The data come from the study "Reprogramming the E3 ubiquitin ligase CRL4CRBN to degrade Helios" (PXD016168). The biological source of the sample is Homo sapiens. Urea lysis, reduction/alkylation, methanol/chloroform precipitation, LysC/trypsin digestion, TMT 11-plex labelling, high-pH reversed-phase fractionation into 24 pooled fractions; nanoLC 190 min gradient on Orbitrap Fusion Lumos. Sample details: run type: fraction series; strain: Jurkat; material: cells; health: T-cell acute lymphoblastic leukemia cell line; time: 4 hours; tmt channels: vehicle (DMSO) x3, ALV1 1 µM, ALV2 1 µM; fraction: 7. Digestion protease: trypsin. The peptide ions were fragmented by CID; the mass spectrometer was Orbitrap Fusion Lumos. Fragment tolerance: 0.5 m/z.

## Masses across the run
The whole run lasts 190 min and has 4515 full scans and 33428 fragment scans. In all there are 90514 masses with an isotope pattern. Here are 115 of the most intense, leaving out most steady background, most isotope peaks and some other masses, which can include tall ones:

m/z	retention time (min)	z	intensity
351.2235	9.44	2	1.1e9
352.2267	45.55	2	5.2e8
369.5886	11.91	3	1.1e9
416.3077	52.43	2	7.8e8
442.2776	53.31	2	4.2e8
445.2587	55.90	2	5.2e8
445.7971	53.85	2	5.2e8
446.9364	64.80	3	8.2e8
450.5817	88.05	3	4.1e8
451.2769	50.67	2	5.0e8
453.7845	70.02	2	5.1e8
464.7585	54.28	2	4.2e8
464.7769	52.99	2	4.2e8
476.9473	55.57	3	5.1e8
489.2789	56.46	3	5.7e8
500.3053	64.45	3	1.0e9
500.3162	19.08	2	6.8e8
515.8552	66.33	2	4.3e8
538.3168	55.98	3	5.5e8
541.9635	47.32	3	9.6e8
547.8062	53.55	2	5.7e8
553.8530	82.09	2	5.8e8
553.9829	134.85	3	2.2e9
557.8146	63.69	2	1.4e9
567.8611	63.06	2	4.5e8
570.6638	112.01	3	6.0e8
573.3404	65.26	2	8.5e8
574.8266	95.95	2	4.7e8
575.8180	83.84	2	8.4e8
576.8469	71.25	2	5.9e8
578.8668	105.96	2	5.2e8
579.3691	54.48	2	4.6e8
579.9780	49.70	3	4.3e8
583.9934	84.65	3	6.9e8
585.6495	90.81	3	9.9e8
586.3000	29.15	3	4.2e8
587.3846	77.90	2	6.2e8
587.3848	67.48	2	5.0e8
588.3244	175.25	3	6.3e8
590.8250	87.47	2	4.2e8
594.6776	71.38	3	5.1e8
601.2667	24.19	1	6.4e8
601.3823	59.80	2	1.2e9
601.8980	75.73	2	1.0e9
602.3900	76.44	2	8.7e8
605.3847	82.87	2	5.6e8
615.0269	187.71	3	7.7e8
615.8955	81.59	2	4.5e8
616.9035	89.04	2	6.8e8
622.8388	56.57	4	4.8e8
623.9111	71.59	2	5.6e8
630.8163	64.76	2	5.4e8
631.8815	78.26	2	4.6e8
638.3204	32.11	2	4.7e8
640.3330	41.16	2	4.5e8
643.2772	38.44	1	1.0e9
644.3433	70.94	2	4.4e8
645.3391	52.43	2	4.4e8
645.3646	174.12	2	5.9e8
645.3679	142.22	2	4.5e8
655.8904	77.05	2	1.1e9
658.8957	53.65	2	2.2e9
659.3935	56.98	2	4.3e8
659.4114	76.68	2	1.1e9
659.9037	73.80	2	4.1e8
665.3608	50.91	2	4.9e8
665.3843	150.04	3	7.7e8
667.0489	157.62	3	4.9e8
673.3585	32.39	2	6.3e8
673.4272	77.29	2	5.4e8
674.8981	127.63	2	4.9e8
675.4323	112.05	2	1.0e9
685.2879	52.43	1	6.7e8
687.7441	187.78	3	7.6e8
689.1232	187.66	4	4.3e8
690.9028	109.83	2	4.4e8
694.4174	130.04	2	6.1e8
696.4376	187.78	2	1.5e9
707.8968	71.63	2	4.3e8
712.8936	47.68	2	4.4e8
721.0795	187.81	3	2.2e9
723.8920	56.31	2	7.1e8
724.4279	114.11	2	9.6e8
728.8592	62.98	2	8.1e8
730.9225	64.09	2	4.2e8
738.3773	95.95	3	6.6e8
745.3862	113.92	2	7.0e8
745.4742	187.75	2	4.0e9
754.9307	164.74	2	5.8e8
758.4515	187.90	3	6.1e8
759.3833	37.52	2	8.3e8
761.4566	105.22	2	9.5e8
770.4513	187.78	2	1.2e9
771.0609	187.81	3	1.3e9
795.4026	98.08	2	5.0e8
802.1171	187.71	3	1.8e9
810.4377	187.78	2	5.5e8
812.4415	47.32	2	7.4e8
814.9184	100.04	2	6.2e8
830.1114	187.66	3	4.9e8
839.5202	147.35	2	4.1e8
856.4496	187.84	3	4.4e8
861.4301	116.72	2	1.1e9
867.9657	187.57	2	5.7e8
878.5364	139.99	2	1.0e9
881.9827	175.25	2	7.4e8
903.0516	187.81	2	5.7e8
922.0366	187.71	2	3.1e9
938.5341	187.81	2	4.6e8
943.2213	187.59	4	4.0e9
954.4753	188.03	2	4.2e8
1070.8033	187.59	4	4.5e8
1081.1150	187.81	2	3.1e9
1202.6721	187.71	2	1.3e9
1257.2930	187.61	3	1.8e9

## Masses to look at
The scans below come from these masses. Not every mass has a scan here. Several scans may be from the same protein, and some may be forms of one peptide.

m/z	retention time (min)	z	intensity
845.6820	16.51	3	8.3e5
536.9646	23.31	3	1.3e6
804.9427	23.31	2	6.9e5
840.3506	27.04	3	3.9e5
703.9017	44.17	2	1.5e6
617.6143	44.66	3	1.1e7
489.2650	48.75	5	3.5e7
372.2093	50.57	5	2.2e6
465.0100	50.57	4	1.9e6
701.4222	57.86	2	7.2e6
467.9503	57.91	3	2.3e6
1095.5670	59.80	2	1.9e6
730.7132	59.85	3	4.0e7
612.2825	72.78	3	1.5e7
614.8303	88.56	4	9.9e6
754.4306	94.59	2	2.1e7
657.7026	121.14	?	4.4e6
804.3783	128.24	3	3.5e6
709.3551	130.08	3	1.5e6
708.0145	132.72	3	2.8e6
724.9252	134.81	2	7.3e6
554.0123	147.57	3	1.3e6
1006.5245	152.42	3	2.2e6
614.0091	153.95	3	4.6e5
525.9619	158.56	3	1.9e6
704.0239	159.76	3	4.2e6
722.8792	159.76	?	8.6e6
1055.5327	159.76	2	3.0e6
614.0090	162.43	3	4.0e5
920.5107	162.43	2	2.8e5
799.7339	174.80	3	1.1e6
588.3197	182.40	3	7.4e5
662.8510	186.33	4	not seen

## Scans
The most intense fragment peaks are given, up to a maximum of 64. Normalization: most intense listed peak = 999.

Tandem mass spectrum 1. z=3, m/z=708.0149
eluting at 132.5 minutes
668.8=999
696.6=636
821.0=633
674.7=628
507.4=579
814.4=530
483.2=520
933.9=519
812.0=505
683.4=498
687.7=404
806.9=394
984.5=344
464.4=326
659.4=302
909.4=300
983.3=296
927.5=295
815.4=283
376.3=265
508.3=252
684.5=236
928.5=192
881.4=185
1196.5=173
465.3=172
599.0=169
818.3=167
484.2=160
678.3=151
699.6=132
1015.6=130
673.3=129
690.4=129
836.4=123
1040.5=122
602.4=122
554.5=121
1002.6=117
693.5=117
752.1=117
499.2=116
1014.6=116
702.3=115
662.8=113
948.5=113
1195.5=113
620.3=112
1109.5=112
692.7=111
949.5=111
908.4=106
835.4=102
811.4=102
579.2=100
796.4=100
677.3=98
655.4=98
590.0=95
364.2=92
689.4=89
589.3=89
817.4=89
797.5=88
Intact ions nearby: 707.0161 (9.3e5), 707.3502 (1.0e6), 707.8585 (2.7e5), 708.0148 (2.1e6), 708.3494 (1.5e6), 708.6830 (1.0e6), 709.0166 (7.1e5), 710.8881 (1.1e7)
Interpretation: (tmt)-PVQEMLSC(cam)LQSHPEHT 99%
Ions assigned:
- 483.2: y(4)
- 484.2: y(4) 13C
- 554.5: b(3)
- 620.3: y(5)
- 668.8: b(15)+++
- 683.4: b(4)
- 684.5: b(4) 13C
- 689.4: y(6)-H2O
- 699.6: b(10)-H2O++
- 702.3: precursor-H2O+++
- 752.1: b(11)++
- 796.4: b(5)-H2O
- 814.4: b(5)
- 815.4: b(5) 13C
- 817.4: y(7)-H2O
- 818.3: y(7)-NH3
- 835.4: y(7)
- 927.5: b(6)
- 928.5: b(6) 13C
- 933.9: b(14)++
- 948.5: y(8)
- 1014.6: b(7)
- 1195.5: y(10)

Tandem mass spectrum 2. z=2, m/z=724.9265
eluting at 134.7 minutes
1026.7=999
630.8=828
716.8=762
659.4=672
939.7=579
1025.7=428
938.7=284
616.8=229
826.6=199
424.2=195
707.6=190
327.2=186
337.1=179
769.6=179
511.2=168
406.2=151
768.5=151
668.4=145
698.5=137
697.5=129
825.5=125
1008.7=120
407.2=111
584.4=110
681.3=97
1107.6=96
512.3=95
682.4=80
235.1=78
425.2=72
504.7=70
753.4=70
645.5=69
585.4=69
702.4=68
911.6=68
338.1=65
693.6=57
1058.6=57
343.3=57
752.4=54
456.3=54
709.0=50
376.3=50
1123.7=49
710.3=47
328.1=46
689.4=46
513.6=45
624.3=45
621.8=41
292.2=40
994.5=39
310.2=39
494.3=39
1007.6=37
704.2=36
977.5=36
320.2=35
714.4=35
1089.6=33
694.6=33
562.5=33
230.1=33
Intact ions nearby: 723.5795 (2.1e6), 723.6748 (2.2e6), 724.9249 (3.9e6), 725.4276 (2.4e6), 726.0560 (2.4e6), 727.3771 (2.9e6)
Interpretation: (tmt)-LLQIAGISPHGN 99%
Ions assigned:
- 310.2: y(3)-NH3
- 327.2: y(3)
- 343.3: b(1)
- 406.2: y(4)-H2O
- 424.2: y(4)
- 425.2: y(4) 13C
- 456.3: b(2)
- 494.3: y(5)-NH3
- 511.2: y(5)
- 584.4: b(3)
- 624.3: y(6)
- 630.8: b(10)++
- 681.3: y(7)
- 697.5: b(4)
- 716.8: precursor-NH3++
- 752.4: y(8)
- 768.5: b(5)
- 825.5: b(6)
- 938.7: b(7)
- 1007.6: b(8)-H2O
- 1008.7: b(8)-NH3
- 1025.7: b(8)
- 1089.6: y(11)-NH3

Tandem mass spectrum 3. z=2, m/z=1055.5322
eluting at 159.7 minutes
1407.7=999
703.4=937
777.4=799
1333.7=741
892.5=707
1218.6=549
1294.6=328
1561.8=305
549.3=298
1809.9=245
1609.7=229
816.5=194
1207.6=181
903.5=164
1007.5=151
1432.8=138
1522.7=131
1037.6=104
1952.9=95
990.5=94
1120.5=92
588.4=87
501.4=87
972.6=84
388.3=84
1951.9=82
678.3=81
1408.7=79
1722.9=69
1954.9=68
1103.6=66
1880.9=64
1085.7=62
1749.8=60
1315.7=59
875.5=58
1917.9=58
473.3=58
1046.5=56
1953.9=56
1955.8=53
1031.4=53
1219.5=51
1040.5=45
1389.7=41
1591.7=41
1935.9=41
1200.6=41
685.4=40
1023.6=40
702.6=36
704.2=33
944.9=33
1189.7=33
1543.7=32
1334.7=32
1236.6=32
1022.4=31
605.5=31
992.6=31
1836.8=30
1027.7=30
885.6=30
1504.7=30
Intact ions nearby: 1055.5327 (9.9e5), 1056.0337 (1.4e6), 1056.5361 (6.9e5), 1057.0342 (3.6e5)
Interpretation: (tmt)-ASLSDLSSLDDVEGMSVR 99%
Ions assigned:
- 388.3: b(2)
- 473.3: a(3)
- 501.4: b(3)
- 549.3: y(5)
- 588.4: b(4)
- 678.3: y(6)
- 685.4: b(5)-H2O
- 703.4: b(5)
- 777.4: y(7)
- 816.5: b(6)
- 875.5: a(7)
- 885.6: b(7)-H2O
- 892.5: y(8)
- 903.5: b(7)
- 972.6: b(8)-H2O
- 990.5: b(8)
- 1007.5: y(9)
- 1046.5: precursor-H2O++
- 1085.7: b(9)-H2O
- 1103.6: b(9)
- 1120.5: y(10)
- 1200.6: b(10)-H2O
- 1207.6: y(11)
- 1218.6: b(10)
- 1219.5: b(10) 13C
- 1294.6: y(12)
- 1315.7: b(11)-H2O
- 1333.7: b(11)
- 1334.7: b(11) 13C
- 1389.7: y(13)-H2O
- 1407.7: y(13)
- 1408.7: y(13) 13C
- 1432.8: b(12)
- 1504.7: y(14)-H2O
- 1522.7: y(14)
- 1543.7: b(13)-H2O
- 1561.8: b(13)
- 1591.7: y(15)-H2O
- 1609.7: y(15)
- 1722.9: y(16)
- 1749.8: b(15)
- 1809.9: y(17)
- 1836.8: b(16)
- 1917.9: b(17)-H2O
- 1935.9: b(17)

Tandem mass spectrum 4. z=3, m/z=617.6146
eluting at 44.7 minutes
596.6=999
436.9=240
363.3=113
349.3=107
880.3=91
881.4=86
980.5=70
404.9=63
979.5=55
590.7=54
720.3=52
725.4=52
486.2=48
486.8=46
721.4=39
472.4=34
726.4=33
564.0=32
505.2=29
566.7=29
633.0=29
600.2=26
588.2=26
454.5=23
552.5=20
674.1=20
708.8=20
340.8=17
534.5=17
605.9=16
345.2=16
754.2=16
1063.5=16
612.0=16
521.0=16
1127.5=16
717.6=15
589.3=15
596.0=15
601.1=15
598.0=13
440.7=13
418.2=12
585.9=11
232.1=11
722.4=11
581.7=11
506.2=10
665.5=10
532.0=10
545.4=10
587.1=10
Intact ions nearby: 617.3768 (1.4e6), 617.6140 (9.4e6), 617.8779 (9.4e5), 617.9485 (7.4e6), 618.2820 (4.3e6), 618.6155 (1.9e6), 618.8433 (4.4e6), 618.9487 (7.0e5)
Interpretation: (tmt)-DGWHM(ox)VC(cam)SQSWGR 99%
Ions assigned:
- 363.3: b(4)++
- 436.9: b(5)++
- 486.2: b(6)++
- 505.2: y(4)
- 506.2: y(4) 13C
- 566.7: b(7)++
- 588.2: b(3)
- 720.3: y(6)
- 725.4: b(4)
- 880.3: y(7)
- 979.5: y(8)

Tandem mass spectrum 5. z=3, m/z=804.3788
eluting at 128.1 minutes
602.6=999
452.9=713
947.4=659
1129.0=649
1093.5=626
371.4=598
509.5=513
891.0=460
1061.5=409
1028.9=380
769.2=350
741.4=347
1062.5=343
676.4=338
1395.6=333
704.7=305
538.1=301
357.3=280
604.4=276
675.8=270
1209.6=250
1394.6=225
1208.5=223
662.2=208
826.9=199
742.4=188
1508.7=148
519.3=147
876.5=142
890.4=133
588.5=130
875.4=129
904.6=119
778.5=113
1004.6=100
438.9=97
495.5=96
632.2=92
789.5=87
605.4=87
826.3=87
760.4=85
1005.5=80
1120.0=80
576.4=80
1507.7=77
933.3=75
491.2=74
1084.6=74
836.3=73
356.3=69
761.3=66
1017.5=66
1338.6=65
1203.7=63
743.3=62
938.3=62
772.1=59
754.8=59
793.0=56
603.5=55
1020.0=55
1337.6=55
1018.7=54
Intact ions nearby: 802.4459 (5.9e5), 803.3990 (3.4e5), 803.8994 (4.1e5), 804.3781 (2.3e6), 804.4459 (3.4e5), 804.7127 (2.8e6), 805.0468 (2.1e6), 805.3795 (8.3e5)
Interpretation: (tmt)-TC(cam)LHYLGEFGEDQIYEAH 99%
Ions assigned:
- 356.3: y(3)
- 371.4: b(4)++
- 452.9: b(5)++
- 491.2: b(2)
- 509.5: b(6)++
- 519.3: y(4)
- 538.1: b(7)++
- 576.4: a(3)
- 602.6: b(8)++
- 604.4: b(3)
- 605.4: b(3) 13C
- 632.2: y(5)
- 675.8: b(9)++
- 704.7: b(10)++
- 741.4: b(4)
- 760.4: y(6)
- 769.2: b(11)++
- 826.3: b(12)++
- 836.3: y(14)++
- 875.4: y(7)
- 876.5: a(5)
- 890.4: b(13)++
- 904.6: y(15)++ or b(5)
- 947.4: b(14)++
- 1004.6: y(8)
- 1005.5: y(8) 13C
- 1017.5: b(6)
- 1018.7: b(6) 13C
- 1028.9: b(15)++
- 1061.5: y(9)
- 1062.5: y(9) 13C
- 1093.5: b(16)++
- 1120.0: b(17)-NH3++ or b(17)-H2O++
- 1203.7: b(8)
- 1208.5: y(10)
- 1337.6: y(11)
- 1394.6: y(12)
- 1507.7: y(13)

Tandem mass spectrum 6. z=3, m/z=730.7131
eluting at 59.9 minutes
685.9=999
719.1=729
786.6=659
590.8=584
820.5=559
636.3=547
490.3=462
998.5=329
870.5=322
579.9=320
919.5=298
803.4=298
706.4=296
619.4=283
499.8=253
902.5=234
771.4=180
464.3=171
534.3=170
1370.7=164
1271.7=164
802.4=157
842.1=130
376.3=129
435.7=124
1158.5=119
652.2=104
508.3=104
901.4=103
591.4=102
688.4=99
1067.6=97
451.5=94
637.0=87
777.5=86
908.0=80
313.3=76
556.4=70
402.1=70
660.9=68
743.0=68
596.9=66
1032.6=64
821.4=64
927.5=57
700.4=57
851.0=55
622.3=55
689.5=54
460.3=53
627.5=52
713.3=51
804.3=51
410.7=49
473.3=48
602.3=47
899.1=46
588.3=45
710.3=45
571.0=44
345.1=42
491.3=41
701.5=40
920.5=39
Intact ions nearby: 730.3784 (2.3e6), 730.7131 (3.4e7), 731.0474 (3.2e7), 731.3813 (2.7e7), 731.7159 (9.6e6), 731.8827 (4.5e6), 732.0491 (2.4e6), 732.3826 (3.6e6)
Interpretation: (tmt)-DPNSQVGAC(cam)IVNSENK(tmt) 99%
Ions assigned:
- 345.1: b(1)
- 376.3: y(1)
- 410.7: y(5)++
- 435.7: b(6)++
- 460.3: y(6)++
- 464.3: b(7)++
- 473.3: y(2)-NH3
- 490.3: y(2)
- 491.3: y(2) 13C
- 499.8: b(8)++
- 556.4: b(3)
- 571.0: b(9)-H2O++
- 579.9: b(9)++
- 596.9: y(8)++
- 602.3: y(3)-NH3
- 619.4: y(3)
- 636.3: b(10)++
- 660.9: y(10)++
- 685.9: b(11)++
- 688.4: y(4)-H2O
- 706.4: y(4)
- 710.3: y(11)++
- 743.0: b(12)++
- 771.4: b(5)
- 777.5: b(13)-H2O++
- 786.6: b(13)++
- 802.4: y(5)-H2O
- 803.4: y(5)-NH3
- 804.3: y(5)-NH3 13C
- 820.5: y(5)
- 821.4: y(5) 13C
- 842.1: b(14)-H2O++
- 851.0: b(14)++
- 870.5: b(6)
- 899.1: b(15)-H2O++
- 901.4: y(6)-H2O
- 902.5: y(6)-NH3
- 908.0: b(15)++
- 919.5: y(6)
- 920.5: y(6) 13C
- 927.5: b(7)
- 998.5: b(8)
- 1032.6: y(7)
- 1158.5: b(9)
- 1271.7: b(10)
- 1370.7: b(11)

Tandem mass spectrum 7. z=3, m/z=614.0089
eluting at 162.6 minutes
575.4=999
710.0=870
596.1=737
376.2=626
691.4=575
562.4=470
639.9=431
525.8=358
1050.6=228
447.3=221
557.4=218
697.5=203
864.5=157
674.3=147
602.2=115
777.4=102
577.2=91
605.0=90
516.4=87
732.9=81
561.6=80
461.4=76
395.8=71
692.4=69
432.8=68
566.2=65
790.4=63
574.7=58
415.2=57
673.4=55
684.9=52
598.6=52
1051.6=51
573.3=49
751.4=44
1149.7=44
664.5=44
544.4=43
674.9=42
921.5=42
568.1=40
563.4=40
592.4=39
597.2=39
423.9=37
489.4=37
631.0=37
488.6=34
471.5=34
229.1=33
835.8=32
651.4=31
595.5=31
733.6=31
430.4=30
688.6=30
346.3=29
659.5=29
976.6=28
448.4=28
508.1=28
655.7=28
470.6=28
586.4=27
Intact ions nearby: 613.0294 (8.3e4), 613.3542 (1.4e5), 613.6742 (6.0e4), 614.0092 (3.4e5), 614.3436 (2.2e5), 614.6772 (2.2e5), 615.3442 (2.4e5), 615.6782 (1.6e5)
Interpretation: (tmt)-SLFSSIGEVES(fo)AK(tmt) 90%
Ions assigned:
- 376.2: y(1)
- 395.8: y(5)++
- 432.8: b(6)++
- 447.3: y(2)
- 448.4: y(2) 13C
- 461.4: b(7)++
- 525.8: b(8)++
- 544.4: y(3)-H2O
- 562.4: y(3)
- 563.4: y(3) 13C
- 575.4: b(9)++
- 577.2: b(3)
- 639.9: b(10)++
- 664.5: b(4)
- 673.4: y(4)-H2O
- 674.3: y(4)-NH3
- 691.4: y(4)
- 692.4: y(4) 13C
- 697.5: b(11)++
- 732.9: b(12)++
- 751.4: b(5)
- 790.4: y(5)
- 864.5: b(6)
- 921.5: b(7)
- 976.6: y(7)
- 1050.6: b(8)
- 1051.6: b(8) 13C
- 1149.7: b(9)

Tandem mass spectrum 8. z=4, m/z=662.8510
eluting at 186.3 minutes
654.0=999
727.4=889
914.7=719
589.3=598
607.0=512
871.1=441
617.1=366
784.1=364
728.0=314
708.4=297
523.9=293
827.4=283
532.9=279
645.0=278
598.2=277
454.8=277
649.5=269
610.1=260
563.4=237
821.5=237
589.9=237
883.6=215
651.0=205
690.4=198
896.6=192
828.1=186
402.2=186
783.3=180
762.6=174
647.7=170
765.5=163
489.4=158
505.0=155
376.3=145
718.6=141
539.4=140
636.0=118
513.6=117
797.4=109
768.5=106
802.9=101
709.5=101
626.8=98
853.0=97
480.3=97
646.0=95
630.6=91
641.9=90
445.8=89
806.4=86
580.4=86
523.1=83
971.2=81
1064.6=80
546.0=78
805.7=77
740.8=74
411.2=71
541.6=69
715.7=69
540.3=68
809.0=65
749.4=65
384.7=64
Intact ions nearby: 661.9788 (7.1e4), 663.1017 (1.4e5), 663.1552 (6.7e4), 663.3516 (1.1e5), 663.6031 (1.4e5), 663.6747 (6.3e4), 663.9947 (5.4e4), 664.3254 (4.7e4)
Interpretation: (tmt)-VDYTLSSSLLQSVEEPM(ox)VHLR 99%
Ions assigned:
- 384.7: y(6)++
- 411.2: b(5)++
- 607.0: y(10)++
- 610.1: y(16)+++
- 708.4: b(4)
- 709.5: b(4) 13C
- 727.4: y(12)++
- 762.6: b(12)++
- 784.1: y(13)++
- 827.4: y(14)++
- 871.1: y(15)++
- 914.7: y(16)++
- 971.2: y(17)++

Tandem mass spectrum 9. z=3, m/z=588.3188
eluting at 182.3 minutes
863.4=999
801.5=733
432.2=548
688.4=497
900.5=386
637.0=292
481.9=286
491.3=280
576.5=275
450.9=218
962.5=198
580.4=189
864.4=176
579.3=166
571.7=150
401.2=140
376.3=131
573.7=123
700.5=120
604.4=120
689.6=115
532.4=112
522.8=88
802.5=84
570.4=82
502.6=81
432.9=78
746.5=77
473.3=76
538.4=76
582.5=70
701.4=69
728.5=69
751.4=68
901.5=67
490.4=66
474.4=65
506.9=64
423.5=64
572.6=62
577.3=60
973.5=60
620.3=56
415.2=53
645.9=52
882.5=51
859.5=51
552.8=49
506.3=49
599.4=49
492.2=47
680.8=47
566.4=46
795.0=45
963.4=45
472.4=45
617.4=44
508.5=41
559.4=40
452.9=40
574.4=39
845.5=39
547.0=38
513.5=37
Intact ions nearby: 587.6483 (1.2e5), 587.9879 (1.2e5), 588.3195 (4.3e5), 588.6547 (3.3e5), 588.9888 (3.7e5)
Interpretation: (tmt)-ELSELVYT(-h2o)DVLDR 70% / (tmt)-ELSELVYTD(-h2o)VLDR 10% / (tmt)-ELSELVYTDVLD(-h2o)R 5%
Too few site-determining ions to place the modification firmly.
Ions assigned (first sequence):
- 401.2: b(5)++
- 432.2: y(7)++
- 450.9: b(6)++
- 472.4: b(2)
- 481.9: y(8)++
- 532.4: b(7)++
- 538.4: y(9)++
- 559.4: b(3)
- 573.7: b(8)++
- 599.4: y(5)-H2O
- 617.4: y(5)
- 680.8: b(10)++
- 688.4: b(4)
- 689.6: b(4) 13C
- 700.5: y(6)
- 701.4: y(6) 13C
- 795.0: b(12)++
- 801.5: b(5)
- 802.5: b(5) 13C
- 863.4: y(7)
- 864.4: y(7) 13C
- 900.5: b(6)
- 901.5: b(6) 13C
- 962.5: y(8)
- 963.4: y(8) 13C

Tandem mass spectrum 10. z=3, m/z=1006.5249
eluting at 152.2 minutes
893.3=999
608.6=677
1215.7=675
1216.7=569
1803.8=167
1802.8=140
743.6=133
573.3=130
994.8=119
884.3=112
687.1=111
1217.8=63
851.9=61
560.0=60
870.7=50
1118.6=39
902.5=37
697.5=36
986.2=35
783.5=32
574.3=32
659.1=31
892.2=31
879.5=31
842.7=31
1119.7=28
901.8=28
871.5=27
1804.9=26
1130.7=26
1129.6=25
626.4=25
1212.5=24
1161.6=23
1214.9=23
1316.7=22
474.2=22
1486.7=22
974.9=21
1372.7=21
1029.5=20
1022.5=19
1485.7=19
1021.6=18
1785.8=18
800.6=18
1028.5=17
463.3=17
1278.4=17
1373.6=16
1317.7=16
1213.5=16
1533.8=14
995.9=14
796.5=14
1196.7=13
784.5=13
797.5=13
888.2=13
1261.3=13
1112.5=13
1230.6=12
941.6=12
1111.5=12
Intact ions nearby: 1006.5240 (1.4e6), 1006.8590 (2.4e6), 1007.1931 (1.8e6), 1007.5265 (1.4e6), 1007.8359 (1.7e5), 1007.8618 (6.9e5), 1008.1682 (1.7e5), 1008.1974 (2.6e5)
Interpretation: (tmt)-EDVPLSC(cam)VNEIDTTPPPQVAYSK(tmt) 99%
Ions assigned:
- 474.2: b(2)
- 560.0: y(8)++
- 573.3: b(3)
- 574.3: b(3) 13C
- 608.6: y(9)++
- 626.4: y(3)
- 659.1: y(10)++
- 687.1: b(10)++
- 697.5: y(4)
- 743.6: b(11)++
- 783.5: b(5)
- 784.5: b(5) 13C
- 796.5: y(5)
- 870.7: b(6)
- 893.3: b(14)-H2O++
- 994.8: y(16)++
- 1021.6: y(7)
- 1118.6: y(8)
- 1119.7: y(8) 13C
- 1129.6: b(8)
- 1161.6: b(19)++
- 1215.7: y(9)
- 1216.7: y(9) 13C
- 1316.7: y(10)
- 1317.7: y(10) 13C
- 1372.7: b(10)
- 1373.6: b(10) 13C
- 1485.7: b(11)
- 1802.8: b(14)
- 1803.8: b(14) 13C

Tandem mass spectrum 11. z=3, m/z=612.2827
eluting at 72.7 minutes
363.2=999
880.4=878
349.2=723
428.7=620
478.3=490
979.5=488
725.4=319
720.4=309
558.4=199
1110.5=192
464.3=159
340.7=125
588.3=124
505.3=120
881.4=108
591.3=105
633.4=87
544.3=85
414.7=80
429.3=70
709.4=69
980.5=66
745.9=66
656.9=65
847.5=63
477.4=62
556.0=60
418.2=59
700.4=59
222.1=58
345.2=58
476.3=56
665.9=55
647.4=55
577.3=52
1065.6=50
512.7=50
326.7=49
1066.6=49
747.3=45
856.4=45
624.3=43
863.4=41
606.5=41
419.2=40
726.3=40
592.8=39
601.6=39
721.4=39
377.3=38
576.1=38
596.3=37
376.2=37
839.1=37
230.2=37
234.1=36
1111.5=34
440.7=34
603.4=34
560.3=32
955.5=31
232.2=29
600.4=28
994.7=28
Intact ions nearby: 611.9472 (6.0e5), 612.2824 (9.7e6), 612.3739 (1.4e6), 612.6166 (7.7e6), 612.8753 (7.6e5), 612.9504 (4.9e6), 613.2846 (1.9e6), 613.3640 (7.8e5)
Compared with scan 4, this peptide measures about 16.00 Da lighter. Shared peaks include that scan's b(3), b(4), b(4)++, y(4), y(6), y(7) and y(8). Moved by the same mass, divided by the ion's charge: scan 4's b(5)++ to 428.7, b(6)++ to 478.3, b(7)++ to 558.4.
Interpretation: (tmt)-DGWHMVC(cam)SQSWGR 99%
Ions assigned:
- 232.2: y(2)
- 345.2: b(1)
- 363.2: b(4)++
- 418.2: y(3)
- 428.7: b(5)++
- 440.7: y(7)++
- 478.3: b(6)++
- 505.3: y(4)
- 556.0: y(9)++
- 558.4: b(7)++
- 560.3: a(3)
- 588.3: b(3)
- 624.3: y(10)++
- 633.4: y(5)
- 665.9: b(9)++
- 720.4: y(6)
- 721.4: y(6) 13C
- 725.4: b(4)
- 726.3: b(4) 13C
- 745.9: y(12)++
- 856.4: b(5)
- 863.4: y(7)-NH3
- 880.4: y(7)
- 881.4: y(7) 13C
- 955.5: b(6)
- 979.5: y(8)
- 980.5: y(8) 13C
- 1110.5: y(9)
- 1111.5: y(9) 13C

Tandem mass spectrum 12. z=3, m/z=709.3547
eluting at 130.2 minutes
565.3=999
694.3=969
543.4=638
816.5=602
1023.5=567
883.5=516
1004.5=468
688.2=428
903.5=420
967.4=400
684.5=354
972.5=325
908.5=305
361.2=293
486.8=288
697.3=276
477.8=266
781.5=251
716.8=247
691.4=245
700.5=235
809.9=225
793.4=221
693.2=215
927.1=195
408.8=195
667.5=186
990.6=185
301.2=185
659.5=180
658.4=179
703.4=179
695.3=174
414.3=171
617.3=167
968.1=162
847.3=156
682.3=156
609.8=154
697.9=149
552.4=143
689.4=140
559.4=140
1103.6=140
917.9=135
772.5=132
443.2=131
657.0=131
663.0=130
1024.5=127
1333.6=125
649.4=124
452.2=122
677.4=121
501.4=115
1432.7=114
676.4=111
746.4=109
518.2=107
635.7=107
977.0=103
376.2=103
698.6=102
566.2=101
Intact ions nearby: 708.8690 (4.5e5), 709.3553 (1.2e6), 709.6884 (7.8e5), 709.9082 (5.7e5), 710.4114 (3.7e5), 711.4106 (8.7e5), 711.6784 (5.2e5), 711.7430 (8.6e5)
Against scan 3, this peptide measures about 15.99 Da heavier. The peaks in common include scan 3's b(3), b(5), b(6), b(7), b(8), b(9), b(11) and b(12). Moved by the same mass: scan 3's y(5) to 565.3, y(6) to 694.3, y(7) to 793.4, y(8) to 908.5, y(9) to 1023.5.
Interpretation: (tmt)-ASLSDLSSLDDVEGM(ox)SVR 99%
Ions assigned:
- 301.2: b(1)
- 361.2: y(3)
- 501.4: b(3)
- 543.4: b(9)-H2O++
- 552.4: b(9)++
- 565.3: y(5)
- 566.2: y(5) 13C
- 609.8: b(10)++
- 658.4: b(11)-H2O++
- 667.5: b(11)++
- 676.4: y(6)-H2O
- 694.3: y(6)
- 695.3: y(6) 13C
- 703.4: b(5)
- 716.8: b(12)++
- 772.5: b(13)-H2O++
- 781.5: b(13)++
- 793.4: y(7)
- 809.9: b(14)++
- 816.5: b(6)
- 883.5: b(15)++
- 903.5: b(7)
- 908.5: y(8)
- 917.9: b(16)-H2O++
- 927.1: b(16)++
- 967.4: b(17)-H2O++
- 972.5: b(8)-H2O
- 990.6: b(8)
- 1023.5: y(9)
- 1024.5: y(9) 13C
- 1103.6: b(9)
- 1333.6: b(11)
- 1432.7: b(12)

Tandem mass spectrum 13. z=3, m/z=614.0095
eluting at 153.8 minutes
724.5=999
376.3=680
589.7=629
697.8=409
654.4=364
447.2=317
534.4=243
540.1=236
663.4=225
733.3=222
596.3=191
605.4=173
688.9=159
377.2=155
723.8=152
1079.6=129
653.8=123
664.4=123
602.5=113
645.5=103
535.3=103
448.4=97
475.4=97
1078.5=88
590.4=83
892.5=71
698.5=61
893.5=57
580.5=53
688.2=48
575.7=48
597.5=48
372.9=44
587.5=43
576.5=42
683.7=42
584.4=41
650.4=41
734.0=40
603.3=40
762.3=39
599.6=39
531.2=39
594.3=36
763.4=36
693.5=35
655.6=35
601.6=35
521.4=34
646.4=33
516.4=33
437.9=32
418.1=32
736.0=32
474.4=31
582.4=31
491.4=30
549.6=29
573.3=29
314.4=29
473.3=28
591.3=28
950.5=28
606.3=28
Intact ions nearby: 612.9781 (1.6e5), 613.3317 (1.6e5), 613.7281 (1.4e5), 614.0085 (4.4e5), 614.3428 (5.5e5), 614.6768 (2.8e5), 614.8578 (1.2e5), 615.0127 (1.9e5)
Interpretation: (tmt)-SLFSS(fo)IGEVESAK(tmt) 45% / (tmt)-S(fo)LFSSIGEVESAK(tmt) 40% / something unlisted 15%
Too few site-determining ions to place the modification firmly.
Ions assigned (first sequence):
- 376.3: y(1)
- 377.2: y(1) 13C
- 447.2: y(2)
- 448.4: y(2) 13C
- 475.4: b(7)++
- 516.4: y(3)-H2O
- 534.4: y(3)
- 535.3: y(3) 13C
- 540.1: b(8)++
- 589.7: b(9)++
- 653.8: b(10)++
- 663.4: y(4)
- 697.8: b(11)++
- 723.8: b(12)-H2O++
- 733.3: b(12)++
- 892.5: b(6)
- 1078.5: b(8)

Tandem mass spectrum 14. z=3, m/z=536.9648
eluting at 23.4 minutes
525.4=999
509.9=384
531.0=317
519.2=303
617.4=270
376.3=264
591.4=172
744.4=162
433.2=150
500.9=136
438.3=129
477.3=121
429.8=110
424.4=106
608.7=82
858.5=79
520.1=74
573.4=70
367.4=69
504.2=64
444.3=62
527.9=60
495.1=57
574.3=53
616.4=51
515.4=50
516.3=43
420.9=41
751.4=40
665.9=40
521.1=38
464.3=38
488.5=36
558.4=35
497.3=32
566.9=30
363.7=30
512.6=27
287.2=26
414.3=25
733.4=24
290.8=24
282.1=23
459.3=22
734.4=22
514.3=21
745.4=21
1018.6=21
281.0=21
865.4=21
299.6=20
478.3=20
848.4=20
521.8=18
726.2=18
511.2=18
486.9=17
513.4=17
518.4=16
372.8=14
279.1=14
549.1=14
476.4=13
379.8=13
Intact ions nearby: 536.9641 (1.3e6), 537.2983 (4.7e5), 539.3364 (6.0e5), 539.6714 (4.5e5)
Interpretation: (tmt)-AITTQNC(cam)NTK(tmt) 99%
Ions assigned:
- 376.3: y(1)
- 414.3: b(2)
- 424.4: y(5)-H2O++
- 429.8: b(6)++
- 433.2: y(5)++
- 459.3: y(2)-H2O
- 477.3: y(2)
- 478.3: y(2) 13C
- 500.9: b(7)-H2O++
- 509.9: b(7)++
- 515.4: b(3)
- 531.0: precursor-H2O+++
- 566.9: b(8)++
- 573.4: y(3)-H2O
- 591.4: y(3)
- 608.7: b(9)-H2O++ or b(9)-NH3++
- 616.4: b(4)
- 617.4: b(9)++
- 733.4: y(4)-H2O
- 744.4: b(5)
- 745.4: b(5) 13C
- 751.4: y(4)
- 858.5: b(6)
- 865.4: y(5)
- 1018.6: b(7)

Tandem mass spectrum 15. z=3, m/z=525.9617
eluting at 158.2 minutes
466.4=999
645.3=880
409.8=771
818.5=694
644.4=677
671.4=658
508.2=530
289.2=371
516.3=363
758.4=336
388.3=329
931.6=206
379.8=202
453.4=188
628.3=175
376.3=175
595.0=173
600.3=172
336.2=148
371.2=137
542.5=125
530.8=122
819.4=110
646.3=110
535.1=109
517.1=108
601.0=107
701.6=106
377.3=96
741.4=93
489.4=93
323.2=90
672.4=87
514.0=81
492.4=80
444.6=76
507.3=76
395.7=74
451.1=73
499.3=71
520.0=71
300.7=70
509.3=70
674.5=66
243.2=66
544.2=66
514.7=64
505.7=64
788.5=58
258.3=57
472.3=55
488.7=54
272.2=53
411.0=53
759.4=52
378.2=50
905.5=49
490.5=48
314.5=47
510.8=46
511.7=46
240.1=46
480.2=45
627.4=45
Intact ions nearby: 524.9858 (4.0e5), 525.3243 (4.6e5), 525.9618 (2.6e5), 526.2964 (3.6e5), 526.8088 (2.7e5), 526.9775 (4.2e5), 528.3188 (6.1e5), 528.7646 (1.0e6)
Interpretation: (tmt)-ELQAFLEQVNR 99%
Ions assigned:
- 272.2: y(2)-NH3
- 289.2: y(2)
- 323.2: y(5)++
- 336.2: b(4)++
- 379.8: y(6)++
- 388.3: y(3)
- 409.8: b(5)++
- 453.4: y(7)++
- 466.4: b(6)++
- 472.3: b(2)
- 488.7: y(8)++
- 499.3: y(4)-NH3
- 516.3: y(4)
- 517.1: y(4) 13C
- 530.8: b(7)++
- 595.0: b(8)++
- 600.3: b(3)
- 627.4: y(5)-H2O
- 628.3: y(5)-NH3
- 644.4: b(9)++
- 645.3: y(5)
- 646.3: y(5) 13C
- 671.4: b(4)
- 672.4: b(4) 13C
- 701.6: b(10)++
- 741.4: y(6)-NH3
- 758.4: y(6)
- 759.4: y(6) 13C
- 818.5: b(5)
- 819.4: b(5) 13C
- 905.5: y(7)
- 931.6: b(6)

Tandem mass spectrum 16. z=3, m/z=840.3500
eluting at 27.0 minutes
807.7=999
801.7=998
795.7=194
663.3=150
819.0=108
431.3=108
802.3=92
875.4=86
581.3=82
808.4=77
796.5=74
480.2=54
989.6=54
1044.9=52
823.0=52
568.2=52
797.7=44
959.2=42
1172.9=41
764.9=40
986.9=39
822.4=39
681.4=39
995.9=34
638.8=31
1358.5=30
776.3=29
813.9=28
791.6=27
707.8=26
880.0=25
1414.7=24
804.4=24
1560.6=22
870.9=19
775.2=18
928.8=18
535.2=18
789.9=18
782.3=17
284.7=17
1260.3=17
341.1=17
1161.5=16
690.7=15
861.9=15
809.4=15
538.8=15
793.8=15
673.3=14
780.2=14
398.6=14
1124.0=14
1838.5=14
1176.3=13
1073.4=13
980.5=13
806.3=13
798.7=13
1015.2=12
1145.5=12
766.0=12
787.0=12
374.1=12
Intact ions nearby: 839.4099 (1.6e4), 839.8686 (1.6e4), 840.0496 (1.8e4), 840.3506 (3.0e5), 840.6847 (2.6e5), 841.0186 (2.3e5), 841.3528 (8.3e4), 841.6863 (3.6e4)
Interpretation: (tmt)-SSMQPDNSS(ph)DSDYDLHGAQR 90% / (tmt)-SSMQPDNS(ph)SDSDYDLHGAQR 10%
Too few site-determining ions to place the modification firmly.
Ions assigned (first sequence):
- 431.3: y(4)
- 480.2: y(8)++
- 568.2: y(5)
- 581.3: y(10)++
- 638.8: y(11)++
- 663.3: b(4)
- 681.4: y(6)
- 796.5: y(7)
- 797.7: y(7) 13C
- 807.7: precursor-H3PO4+++
- 823.0: y(14)++
- 875.4: b(6)
- 880.0: y(16)-H3PO4++
- 989.6: b(7)
- 995.9: b(16)-H3PO4++
- 1044.9: b(16)++
- 1145.5: b(9)-H3PO4
- 1172.9: b(19)++
- 1358.5: b(10)
- 1560.6: b(12)

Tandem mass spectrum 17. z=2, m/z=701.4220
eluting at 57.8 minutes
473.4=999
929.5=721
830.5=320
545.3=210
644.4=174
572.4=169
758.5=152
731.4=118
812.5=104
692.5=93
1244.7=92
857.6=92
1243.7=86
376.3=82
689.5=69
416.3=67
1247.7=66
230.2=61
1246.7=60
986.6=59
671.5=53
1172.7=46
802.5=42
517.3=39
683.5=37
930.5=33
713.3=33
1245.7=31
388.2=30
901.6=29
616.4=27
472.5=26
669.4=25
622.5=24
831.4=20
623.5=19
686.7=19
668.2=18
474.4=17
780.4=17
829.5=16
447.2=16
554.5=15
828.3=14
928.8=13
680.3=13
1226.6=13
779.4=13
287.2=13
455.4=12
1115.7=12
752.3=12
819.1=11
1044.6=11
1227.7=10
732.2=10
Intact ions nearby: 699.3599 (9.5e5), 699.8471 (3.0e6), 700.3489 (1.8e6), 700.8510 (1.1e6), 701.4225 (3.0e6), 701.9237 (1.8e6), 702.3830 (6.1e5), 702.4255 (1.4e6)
Interpretation: (tmt)-GEEVSVVPK(tmt) 99%
Ions assigned:
- 376.3: y(1)
- 388.2: a(2)
- 416.3: b(2)
- 473.4: y(2)
- 474.4: y(2) 13C
- 517.3: a(3)
- 545.3: b(3)
- 572.4: y(3)
- 616.4: a(4)
- 644.4: b(4)
- 671.5: y(4)
- 692.5: precursor-H2O++
- 713.3: b(5)-H2O
- 731.4: b(5)
- 758.5: y(5)
- 802.5: a(6)
- 812.5: b(6)-H2O
- 830.5: b(6)
- 831.4: b(6) 13C
- 857.6: y(6)
- 901.6: a(7)
- 929.5: b(7)
- 930.5: b(7) 13C
- 986.6: y(7)

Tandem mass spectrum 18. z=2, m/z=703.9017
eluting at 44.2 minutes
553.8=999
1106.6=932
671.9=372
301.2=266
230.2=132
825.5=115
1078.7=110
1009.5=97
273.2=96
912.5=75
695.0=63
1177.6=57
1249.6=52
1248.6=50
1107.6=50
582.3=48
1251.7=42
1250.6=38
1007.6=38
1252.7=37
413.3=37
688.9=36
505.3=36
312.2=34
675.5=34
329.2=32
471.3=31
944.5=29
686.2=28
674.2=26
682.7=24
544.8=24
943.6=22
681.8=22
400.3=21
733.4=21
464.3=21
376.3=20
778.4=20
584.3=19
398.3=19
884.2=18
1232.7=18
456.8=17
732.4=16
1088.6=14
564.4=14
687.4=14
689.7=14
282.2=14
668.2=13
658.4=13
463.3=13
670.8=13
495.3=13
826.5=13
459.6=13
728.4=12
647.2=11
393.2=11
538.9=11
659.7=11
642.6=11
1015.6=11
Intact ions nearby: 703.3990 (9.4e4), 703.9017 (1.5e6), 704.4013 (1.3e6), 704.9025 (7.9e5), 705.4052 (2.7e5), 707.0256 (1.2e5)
Interpretation: (tmt)-APPSPGSLAAPGR 99%
Ions assigned:
- 273.2: a(1)
- 301.2: b(1)
- 312.2: y(3)-NH3
- 329.2: y(3)
- 400.3: y(4)
- 413.3: y(9)++
- 471.3: y(5)
- 505.3: y(11)++
- 544.8: y(12)-H2O++
- 553.8: y(12)++
- 582.3: b(4)
- 695.0: precursor-H2O++
- 825.5: y(9)
- 826.5: y(9) 13C
- 912.5: y(10)
- 1007.6: b(9)
- 1009.5: y(11)
- 1078.7: b(10)
- 1106.6: y(12)
- 1107.6: y(12) 13C
- 1232.7: b(12)

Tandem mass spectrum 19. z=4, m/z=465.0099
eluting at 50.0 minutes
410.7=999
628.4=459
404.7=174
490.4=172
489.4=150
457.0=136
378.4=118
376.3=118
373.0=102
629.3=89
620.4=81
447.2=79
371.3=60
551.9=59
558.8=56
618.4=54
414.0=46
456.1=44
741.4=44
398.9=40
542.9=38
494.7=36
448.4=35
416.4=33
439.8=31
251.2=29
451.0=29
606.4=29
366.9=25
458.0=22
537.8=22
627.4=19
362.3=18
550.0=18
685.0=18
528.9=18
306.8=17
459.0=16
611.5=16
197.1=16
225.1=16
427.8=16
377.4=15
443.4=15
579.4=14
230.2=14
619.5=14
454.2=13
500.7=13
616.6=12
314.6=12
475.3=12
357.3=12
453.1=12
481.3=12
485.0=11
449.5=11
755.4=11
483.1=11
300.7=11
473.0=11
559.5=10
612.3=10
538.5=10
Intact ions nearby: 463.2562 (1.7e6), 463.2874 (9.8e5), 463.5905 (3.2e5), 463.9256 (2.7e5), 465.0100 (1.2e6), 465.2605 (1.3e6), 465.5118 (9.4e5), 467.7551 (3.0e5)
Interpretation: (tmt)-WPDLHSHHELK(tmt) 99%
Ions assigned:
- 373.0: y(7)+++
- 376.3: y(1)
- 377.4: y(1) 13C
- 378.4: y(4)++
- 404.7: y(8)-H2O+++
- 410.7: y(8)+++
- 416.4: b(1)
- 439.8: b(5)++
- 457.0: b(9)+++
- 489.4: y(2)
- 490.4: y(6)++
- 542.9: b(7)-H2O++
- 551.9: b(7)++
- 558.8: y(7)++
- 606.4: y(8)-H2O++
- 618.4: y(3)
- 619.5: y(3) 13C
- 620.4: b(8)++
- 628.4: b(3)
- 629.3: b(3) 13C

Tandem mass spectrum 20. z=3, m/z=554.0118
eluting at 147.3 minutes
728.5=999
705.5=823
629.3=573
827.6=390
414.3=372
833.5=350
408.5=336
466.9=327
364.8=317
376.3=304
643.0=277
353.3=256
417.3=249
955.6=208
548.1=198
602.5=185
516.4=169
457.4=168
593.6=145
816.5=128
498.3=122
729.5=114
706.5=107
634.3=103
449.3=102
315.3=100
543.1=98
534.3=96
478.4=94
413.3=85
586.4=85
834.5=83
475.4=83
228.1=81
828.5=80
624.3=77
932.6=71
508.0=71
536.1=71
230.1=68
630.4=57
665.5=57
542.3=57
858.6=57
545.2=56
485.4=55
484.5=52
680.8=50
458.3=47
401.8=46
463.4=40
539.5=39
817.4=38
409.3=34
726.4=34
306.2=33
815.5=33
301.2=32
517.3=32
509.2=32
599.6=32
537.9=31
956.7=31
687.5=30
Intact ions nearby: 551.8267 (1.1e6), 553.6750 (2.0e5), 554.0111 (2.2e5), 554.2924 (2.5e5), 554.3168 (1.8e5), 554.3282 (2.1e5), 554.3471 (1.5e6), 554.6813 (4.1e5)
Interpretation: (tmt)-GQTLVVQFT(-h2o)VK(tmt) 80% / something unlisted 20%
Ions assigned:
- 315.3: b(4)++
- 353.3: y(4)++
- 364.8: b(5)++
- 376.3: y(1)
- 408.5: y(5)-H2O++
- 414.3: b(6)++
- 417.3: y(5)++
- 457.4: y(2)-H2O
- 466.9: y(6)++
- 475.4: y(2)
- 478.4: b(7)++
- 498.3: b(3)-H2O
- 516.4: y(7)++ or b(3)
- 543.1: b(8)-H2O++
- 548.1: precursor-H2O+++
- 593.6: b(9)++
- 629.3: b(4)
- 630.4: b(4) 13C
- 643.0: b(10)++
- 705.5: y(4)
- 706.5: y(4) 13C
- 728.5: b(5)
- 729.5: b(5) 13C
- 815.5: y(5)-H2O
- 816.5: y(5)-NH3
- 817.4: y(5)-NH3 13C
- 827.6: b(6)
- 828.5: b(6) 13C
- 833.5: y(5)
- 834.5: y(5) 13C
- 932.6: y(6)
- 955.6: b(7)
- 956.7: b(7) 13C

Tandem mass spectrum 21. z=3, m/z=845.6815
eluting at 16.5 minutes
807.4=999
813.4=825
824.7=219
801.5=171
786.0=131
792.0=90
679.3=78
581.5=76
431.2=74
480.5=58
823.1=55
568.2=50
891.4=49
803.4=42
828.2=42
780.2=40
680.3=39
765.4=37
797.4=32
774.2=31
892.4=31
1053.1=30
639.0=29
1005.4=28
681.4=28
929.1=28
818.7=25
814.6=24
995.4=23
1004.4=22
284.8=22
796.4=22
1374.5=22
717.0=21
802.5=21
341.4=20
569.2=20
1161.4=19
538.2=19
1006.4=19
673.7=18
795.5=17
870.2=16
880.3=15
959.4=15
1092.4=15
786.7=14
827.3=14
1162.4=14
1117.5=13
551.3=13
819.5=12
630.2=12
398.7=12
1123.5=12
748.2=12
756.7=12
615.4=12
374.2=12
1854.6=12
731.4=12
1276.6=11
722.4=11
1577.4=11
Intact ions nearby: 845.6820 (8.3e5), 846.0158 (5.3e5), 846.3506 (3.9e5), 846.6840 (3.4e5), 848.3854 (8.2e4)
Interpretation: no reliable match

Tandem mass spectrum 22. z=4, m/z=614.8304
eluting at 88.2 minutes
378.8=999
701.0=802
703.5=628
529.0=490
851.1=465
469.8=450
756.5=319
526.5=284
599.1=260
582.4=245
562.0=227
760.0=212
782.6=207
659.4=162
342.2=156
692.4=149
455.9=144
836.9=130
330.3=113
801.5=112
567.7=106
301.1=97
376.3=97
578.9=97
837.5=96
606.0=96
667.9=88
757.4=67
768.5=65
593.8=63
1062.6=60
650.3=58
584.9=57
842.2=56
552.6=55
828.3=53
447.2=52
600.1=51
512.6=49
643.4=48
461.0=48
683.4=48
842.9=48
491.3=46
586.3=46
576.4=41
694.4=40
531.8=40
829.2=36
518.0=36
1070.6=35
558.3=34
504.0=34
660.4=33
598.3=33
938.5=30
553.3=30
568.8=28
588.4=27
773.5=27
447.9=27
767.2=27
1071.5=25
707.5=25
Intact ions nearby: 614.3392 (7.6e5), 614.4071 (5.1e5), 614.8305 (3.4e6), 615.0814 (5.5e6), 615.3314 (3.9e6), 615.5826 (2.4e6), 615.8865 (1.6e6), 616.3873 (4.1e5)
Interpretation: (tmt)-SLLSGNHIAYDYHPPADK(tmt) 99%
Ions assigned:
- 330.3: y(4)++
- 376.3: y(1)
- 378.8: y(5)++
- 469.8: b(7)++
- 491.3: y(2)
- 526.5: b(8)++
- 529.0: y(7)++
- 562.0: b(9)++
- 567.7: b(13)+++
- 586.3: y(8)++
- 643.4: b(10)++
- 659.4: y(4)
- 660.4: y(4) 13C
- 667.9: y(9)++
- 692.4: b(11)-NH3++ or b(11)-H2O++
- 701.0: b(11)++
- 703.5: y(10)++
- 756.5: y(5)
- 757.4: y(5) 13C
- 760.0: y(11)++
- 782.6: b(12)++
- 801.5: b(6)
- 851.1: b(13)++
- 938.5: b(7)
- 1070.6: y(17)++

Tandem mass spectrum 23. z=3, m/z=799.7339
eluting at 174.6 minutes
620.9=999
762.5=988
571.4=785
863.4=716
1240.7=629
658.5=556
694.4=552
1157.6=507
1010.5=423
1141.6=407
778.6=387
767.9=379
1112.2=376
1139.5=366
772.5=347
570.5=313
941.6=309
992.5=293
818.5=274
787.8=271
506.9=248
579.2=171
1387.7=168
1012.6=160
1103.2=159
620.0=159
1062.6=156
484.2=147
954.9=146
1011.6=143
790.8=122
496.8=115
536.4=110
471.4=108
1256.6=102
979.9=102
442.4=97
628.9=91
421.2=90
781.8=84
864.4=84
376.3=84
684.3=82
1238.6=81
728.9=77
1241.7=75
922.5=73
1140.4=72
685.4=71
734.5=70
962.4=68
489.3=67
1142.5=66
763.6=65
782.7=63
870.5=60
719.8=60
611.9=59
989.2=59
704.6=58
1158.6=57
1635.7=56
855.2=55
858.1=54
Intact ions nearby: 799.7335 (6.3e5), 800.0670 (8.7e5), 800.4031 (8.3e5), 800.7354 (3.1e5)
Interpretation: (tmt)-VISEPGEAEVFM(ox)TPEDFVR 99%
Ions assigned:
- 421.2: y(3)
- 442.4: b(2)
- 471.4: b(7)++
- 506.9: b(8)++
- 536.4: y(4)
- 570.5: y(9)-H2O++
- 571.4: b(9)++
- 579.2: y(9)++
- 611.9: b(10)-H2O++
- 620.0: y(10)-H2O++
- 620.9: b(10)++
- 628.9: y(10)++
- 658.5: b(4)
- 684.3: y(11)-H2O++
- 694.4: b(11)++
- 719.8: y(12)-H2O++
- 728.9: y(12)++
- 762.5: y(6)
- 763.6: y(6) 13C
- 767.9: b(12)++
- 818.5: b(13)++
- 858.1: b(14)-H2O++
- 863.4: y(7)
- 864.4: y(7) 13C
- 870.5: y(15)++
- 922.5: b(15)-H2O++
- 941.6: b(7)
- 979.9: b(16)-H2O++
- 989.2: b(16)++
- 992.5: y(8)-H2O
- 1010.5: y(8)
- 1011.6: y(8) 13C
- 1012.6: b(8)
- 1062.6: b(17)++
- 1103.2: b(18)-H2O++
- 1112.2: b(18)++
- 1141.6: b(9)
- 1142.5: b(9) 13C
- 1157.6: y(9)
- 1158.6: y(9) 13C
- 1240.7: b(10)
- 1241.7: b(10) 13C
- 1256.6: y(10)
- 1387.7: b(11)
- 1635.7: b(13)

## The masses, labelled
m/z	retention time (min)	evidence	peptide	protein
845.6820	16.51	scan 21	unassigned	-
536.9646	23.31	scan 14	(tmt)-AITTQNC(cam)NTK(tmt)	SMAD2
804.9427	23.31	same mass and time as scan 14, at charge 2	(tmt)-AITTQNC(cam)NTK(tmt)	SMAD2
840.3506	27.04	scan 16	(tmt)-SSMQPDNSS(ph)DSDYDLHGAQR (site uncertain)	CD5
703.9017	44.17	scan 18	(tmt)-APPSPGSLAAPGR	MTCL1
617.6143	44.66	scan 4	(tmt)-DGWHM(ox)VC(cam)SQSWGR	CD5
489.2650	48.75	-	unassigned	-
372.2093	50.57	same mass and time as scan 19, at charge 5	(tmt)-WPDLHSHHELK(tmt)	SMAD2
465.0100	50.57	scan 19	(tmt)-WPDLHSHHELK(tmt)	SMAD2
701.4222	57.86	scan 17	(tmt)-GEEVSVVPK(tmt)	ZFYVE1
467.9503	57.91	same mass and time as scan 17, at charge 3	(tmt)-GEEVSVVPK(tmt)	ZFYVE1
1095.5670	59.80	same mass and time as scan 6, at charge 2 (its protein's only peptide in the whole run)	(tmt)-DPNSQVGAC(cam)IVNSENK(tmt)	DCTD (or a close relative) (rests on one peptide)
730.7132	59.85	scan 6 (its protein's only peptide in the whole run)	(tmt)-DPNSQVGAC(cam)IVNSENK(tmt)	DCTD (or a close relative) (rests on one peptide)
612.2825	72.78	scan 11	(tmt)-DGWHMVC(cam)SQSWGR	CD5
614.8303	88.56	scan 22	(tmt)-SLLSGNHIAYDYHPPADK(tmt)	SETDB1
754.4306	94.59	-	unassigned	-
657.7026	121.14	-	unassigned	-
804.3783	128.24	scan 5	(tmt)-TC(cam)LHYLGEFGEDQIYEAH	MZB1
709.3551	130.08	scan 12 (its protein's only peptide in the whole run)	(tmt)-ASLSDLSSLDDVEGM(ox)SVR	RNF34 (rests on one peptide)
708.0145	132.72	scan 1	(tmt)-PVQEMLSC(cam)LQSHPEHT	GPD1L
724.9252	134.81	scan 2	(tmt)-LLQIAGISPHGN	CLPX
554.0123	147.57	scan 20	(tmt)-GQTLVVQFT(-h2o)VK(tmt) (uncertain)	CALR, if the peptide is right
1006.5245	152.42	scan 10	(tmt)-EDVPLSC(cam)VNEIDTTPPPQVAYSK(tmt)	SETDB1
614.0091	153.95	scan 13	(tmt)-SLFSS(fo)IGEVESAK(tmt) (site uncertain)	ELAVL1
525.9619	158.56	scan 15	(tmt)-ELQAFLEQVNR	MTCL1
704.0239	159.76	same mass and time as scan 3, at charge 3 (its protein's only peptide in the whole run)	(tmt)-ASLSDLSSLDDVEGMSVR	RNF34 (rests on one peptide)
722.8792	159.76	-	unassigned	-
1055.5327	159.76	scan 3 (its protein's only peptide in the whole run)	(tmt)-ASLSDLSSLDDVEGMSVR	RNF34 (rests on one peptide)
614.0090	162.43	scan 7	(tmt)-SLFSSIGEVES(fo)AK(tmt)	ELAVL1
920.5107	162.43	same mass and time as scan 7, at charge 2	(tmt)-SLFSSIGEVES(fo)AK(tmt)	ELAVL1
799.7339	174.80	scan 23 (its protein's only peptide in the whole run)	(tmt)-VISEPGEAEVFM(ox)TPEDFVR	MICU1 (rests on one peptide)
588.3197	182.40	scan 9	(tmt)-ELSELVYT(-h2o)DVLDR (site uncertain)	MZB1
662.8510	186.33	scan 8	(tmt)-VDYTLSSSLLQSVEEPM(ox)VHLR	COMMD4

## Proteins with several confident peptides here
- Scans 4, 11 and 16: 2 peptides of T-cell surface glycoprotein CD5 (CD5, P06127). These scans cover residues 54-66 and 475-494 of its 495 residues.
- Scans 5 and 9: 2 peptides of Marginal zone B- and B1-cell-specific protein (MZB1, Q8WU39). These scans cover residues 81-93 and 142-159 of its 189 residues.
- Scans 10 and 22: 2 peptides of Histone-lysine N-methyltransferase SETDB1 (SETDB1, Q15047). These scans cover residues 240-257 and 687-709 of its 1291 residues.
- Scans 14 and 19: 2 peptides of Mothers against decapentaplegic homolog 2 (SMAD2, Q15796). These scans cover residues 64-73 and 134-144 of its 467 residues.
- Scans 15 and 18: 2 peptides of Microtubule cross-linking factor 1 (MTCL1, Q9Y4B5). These scans cover residues 84-96 and 885-895 of its 1905 residues.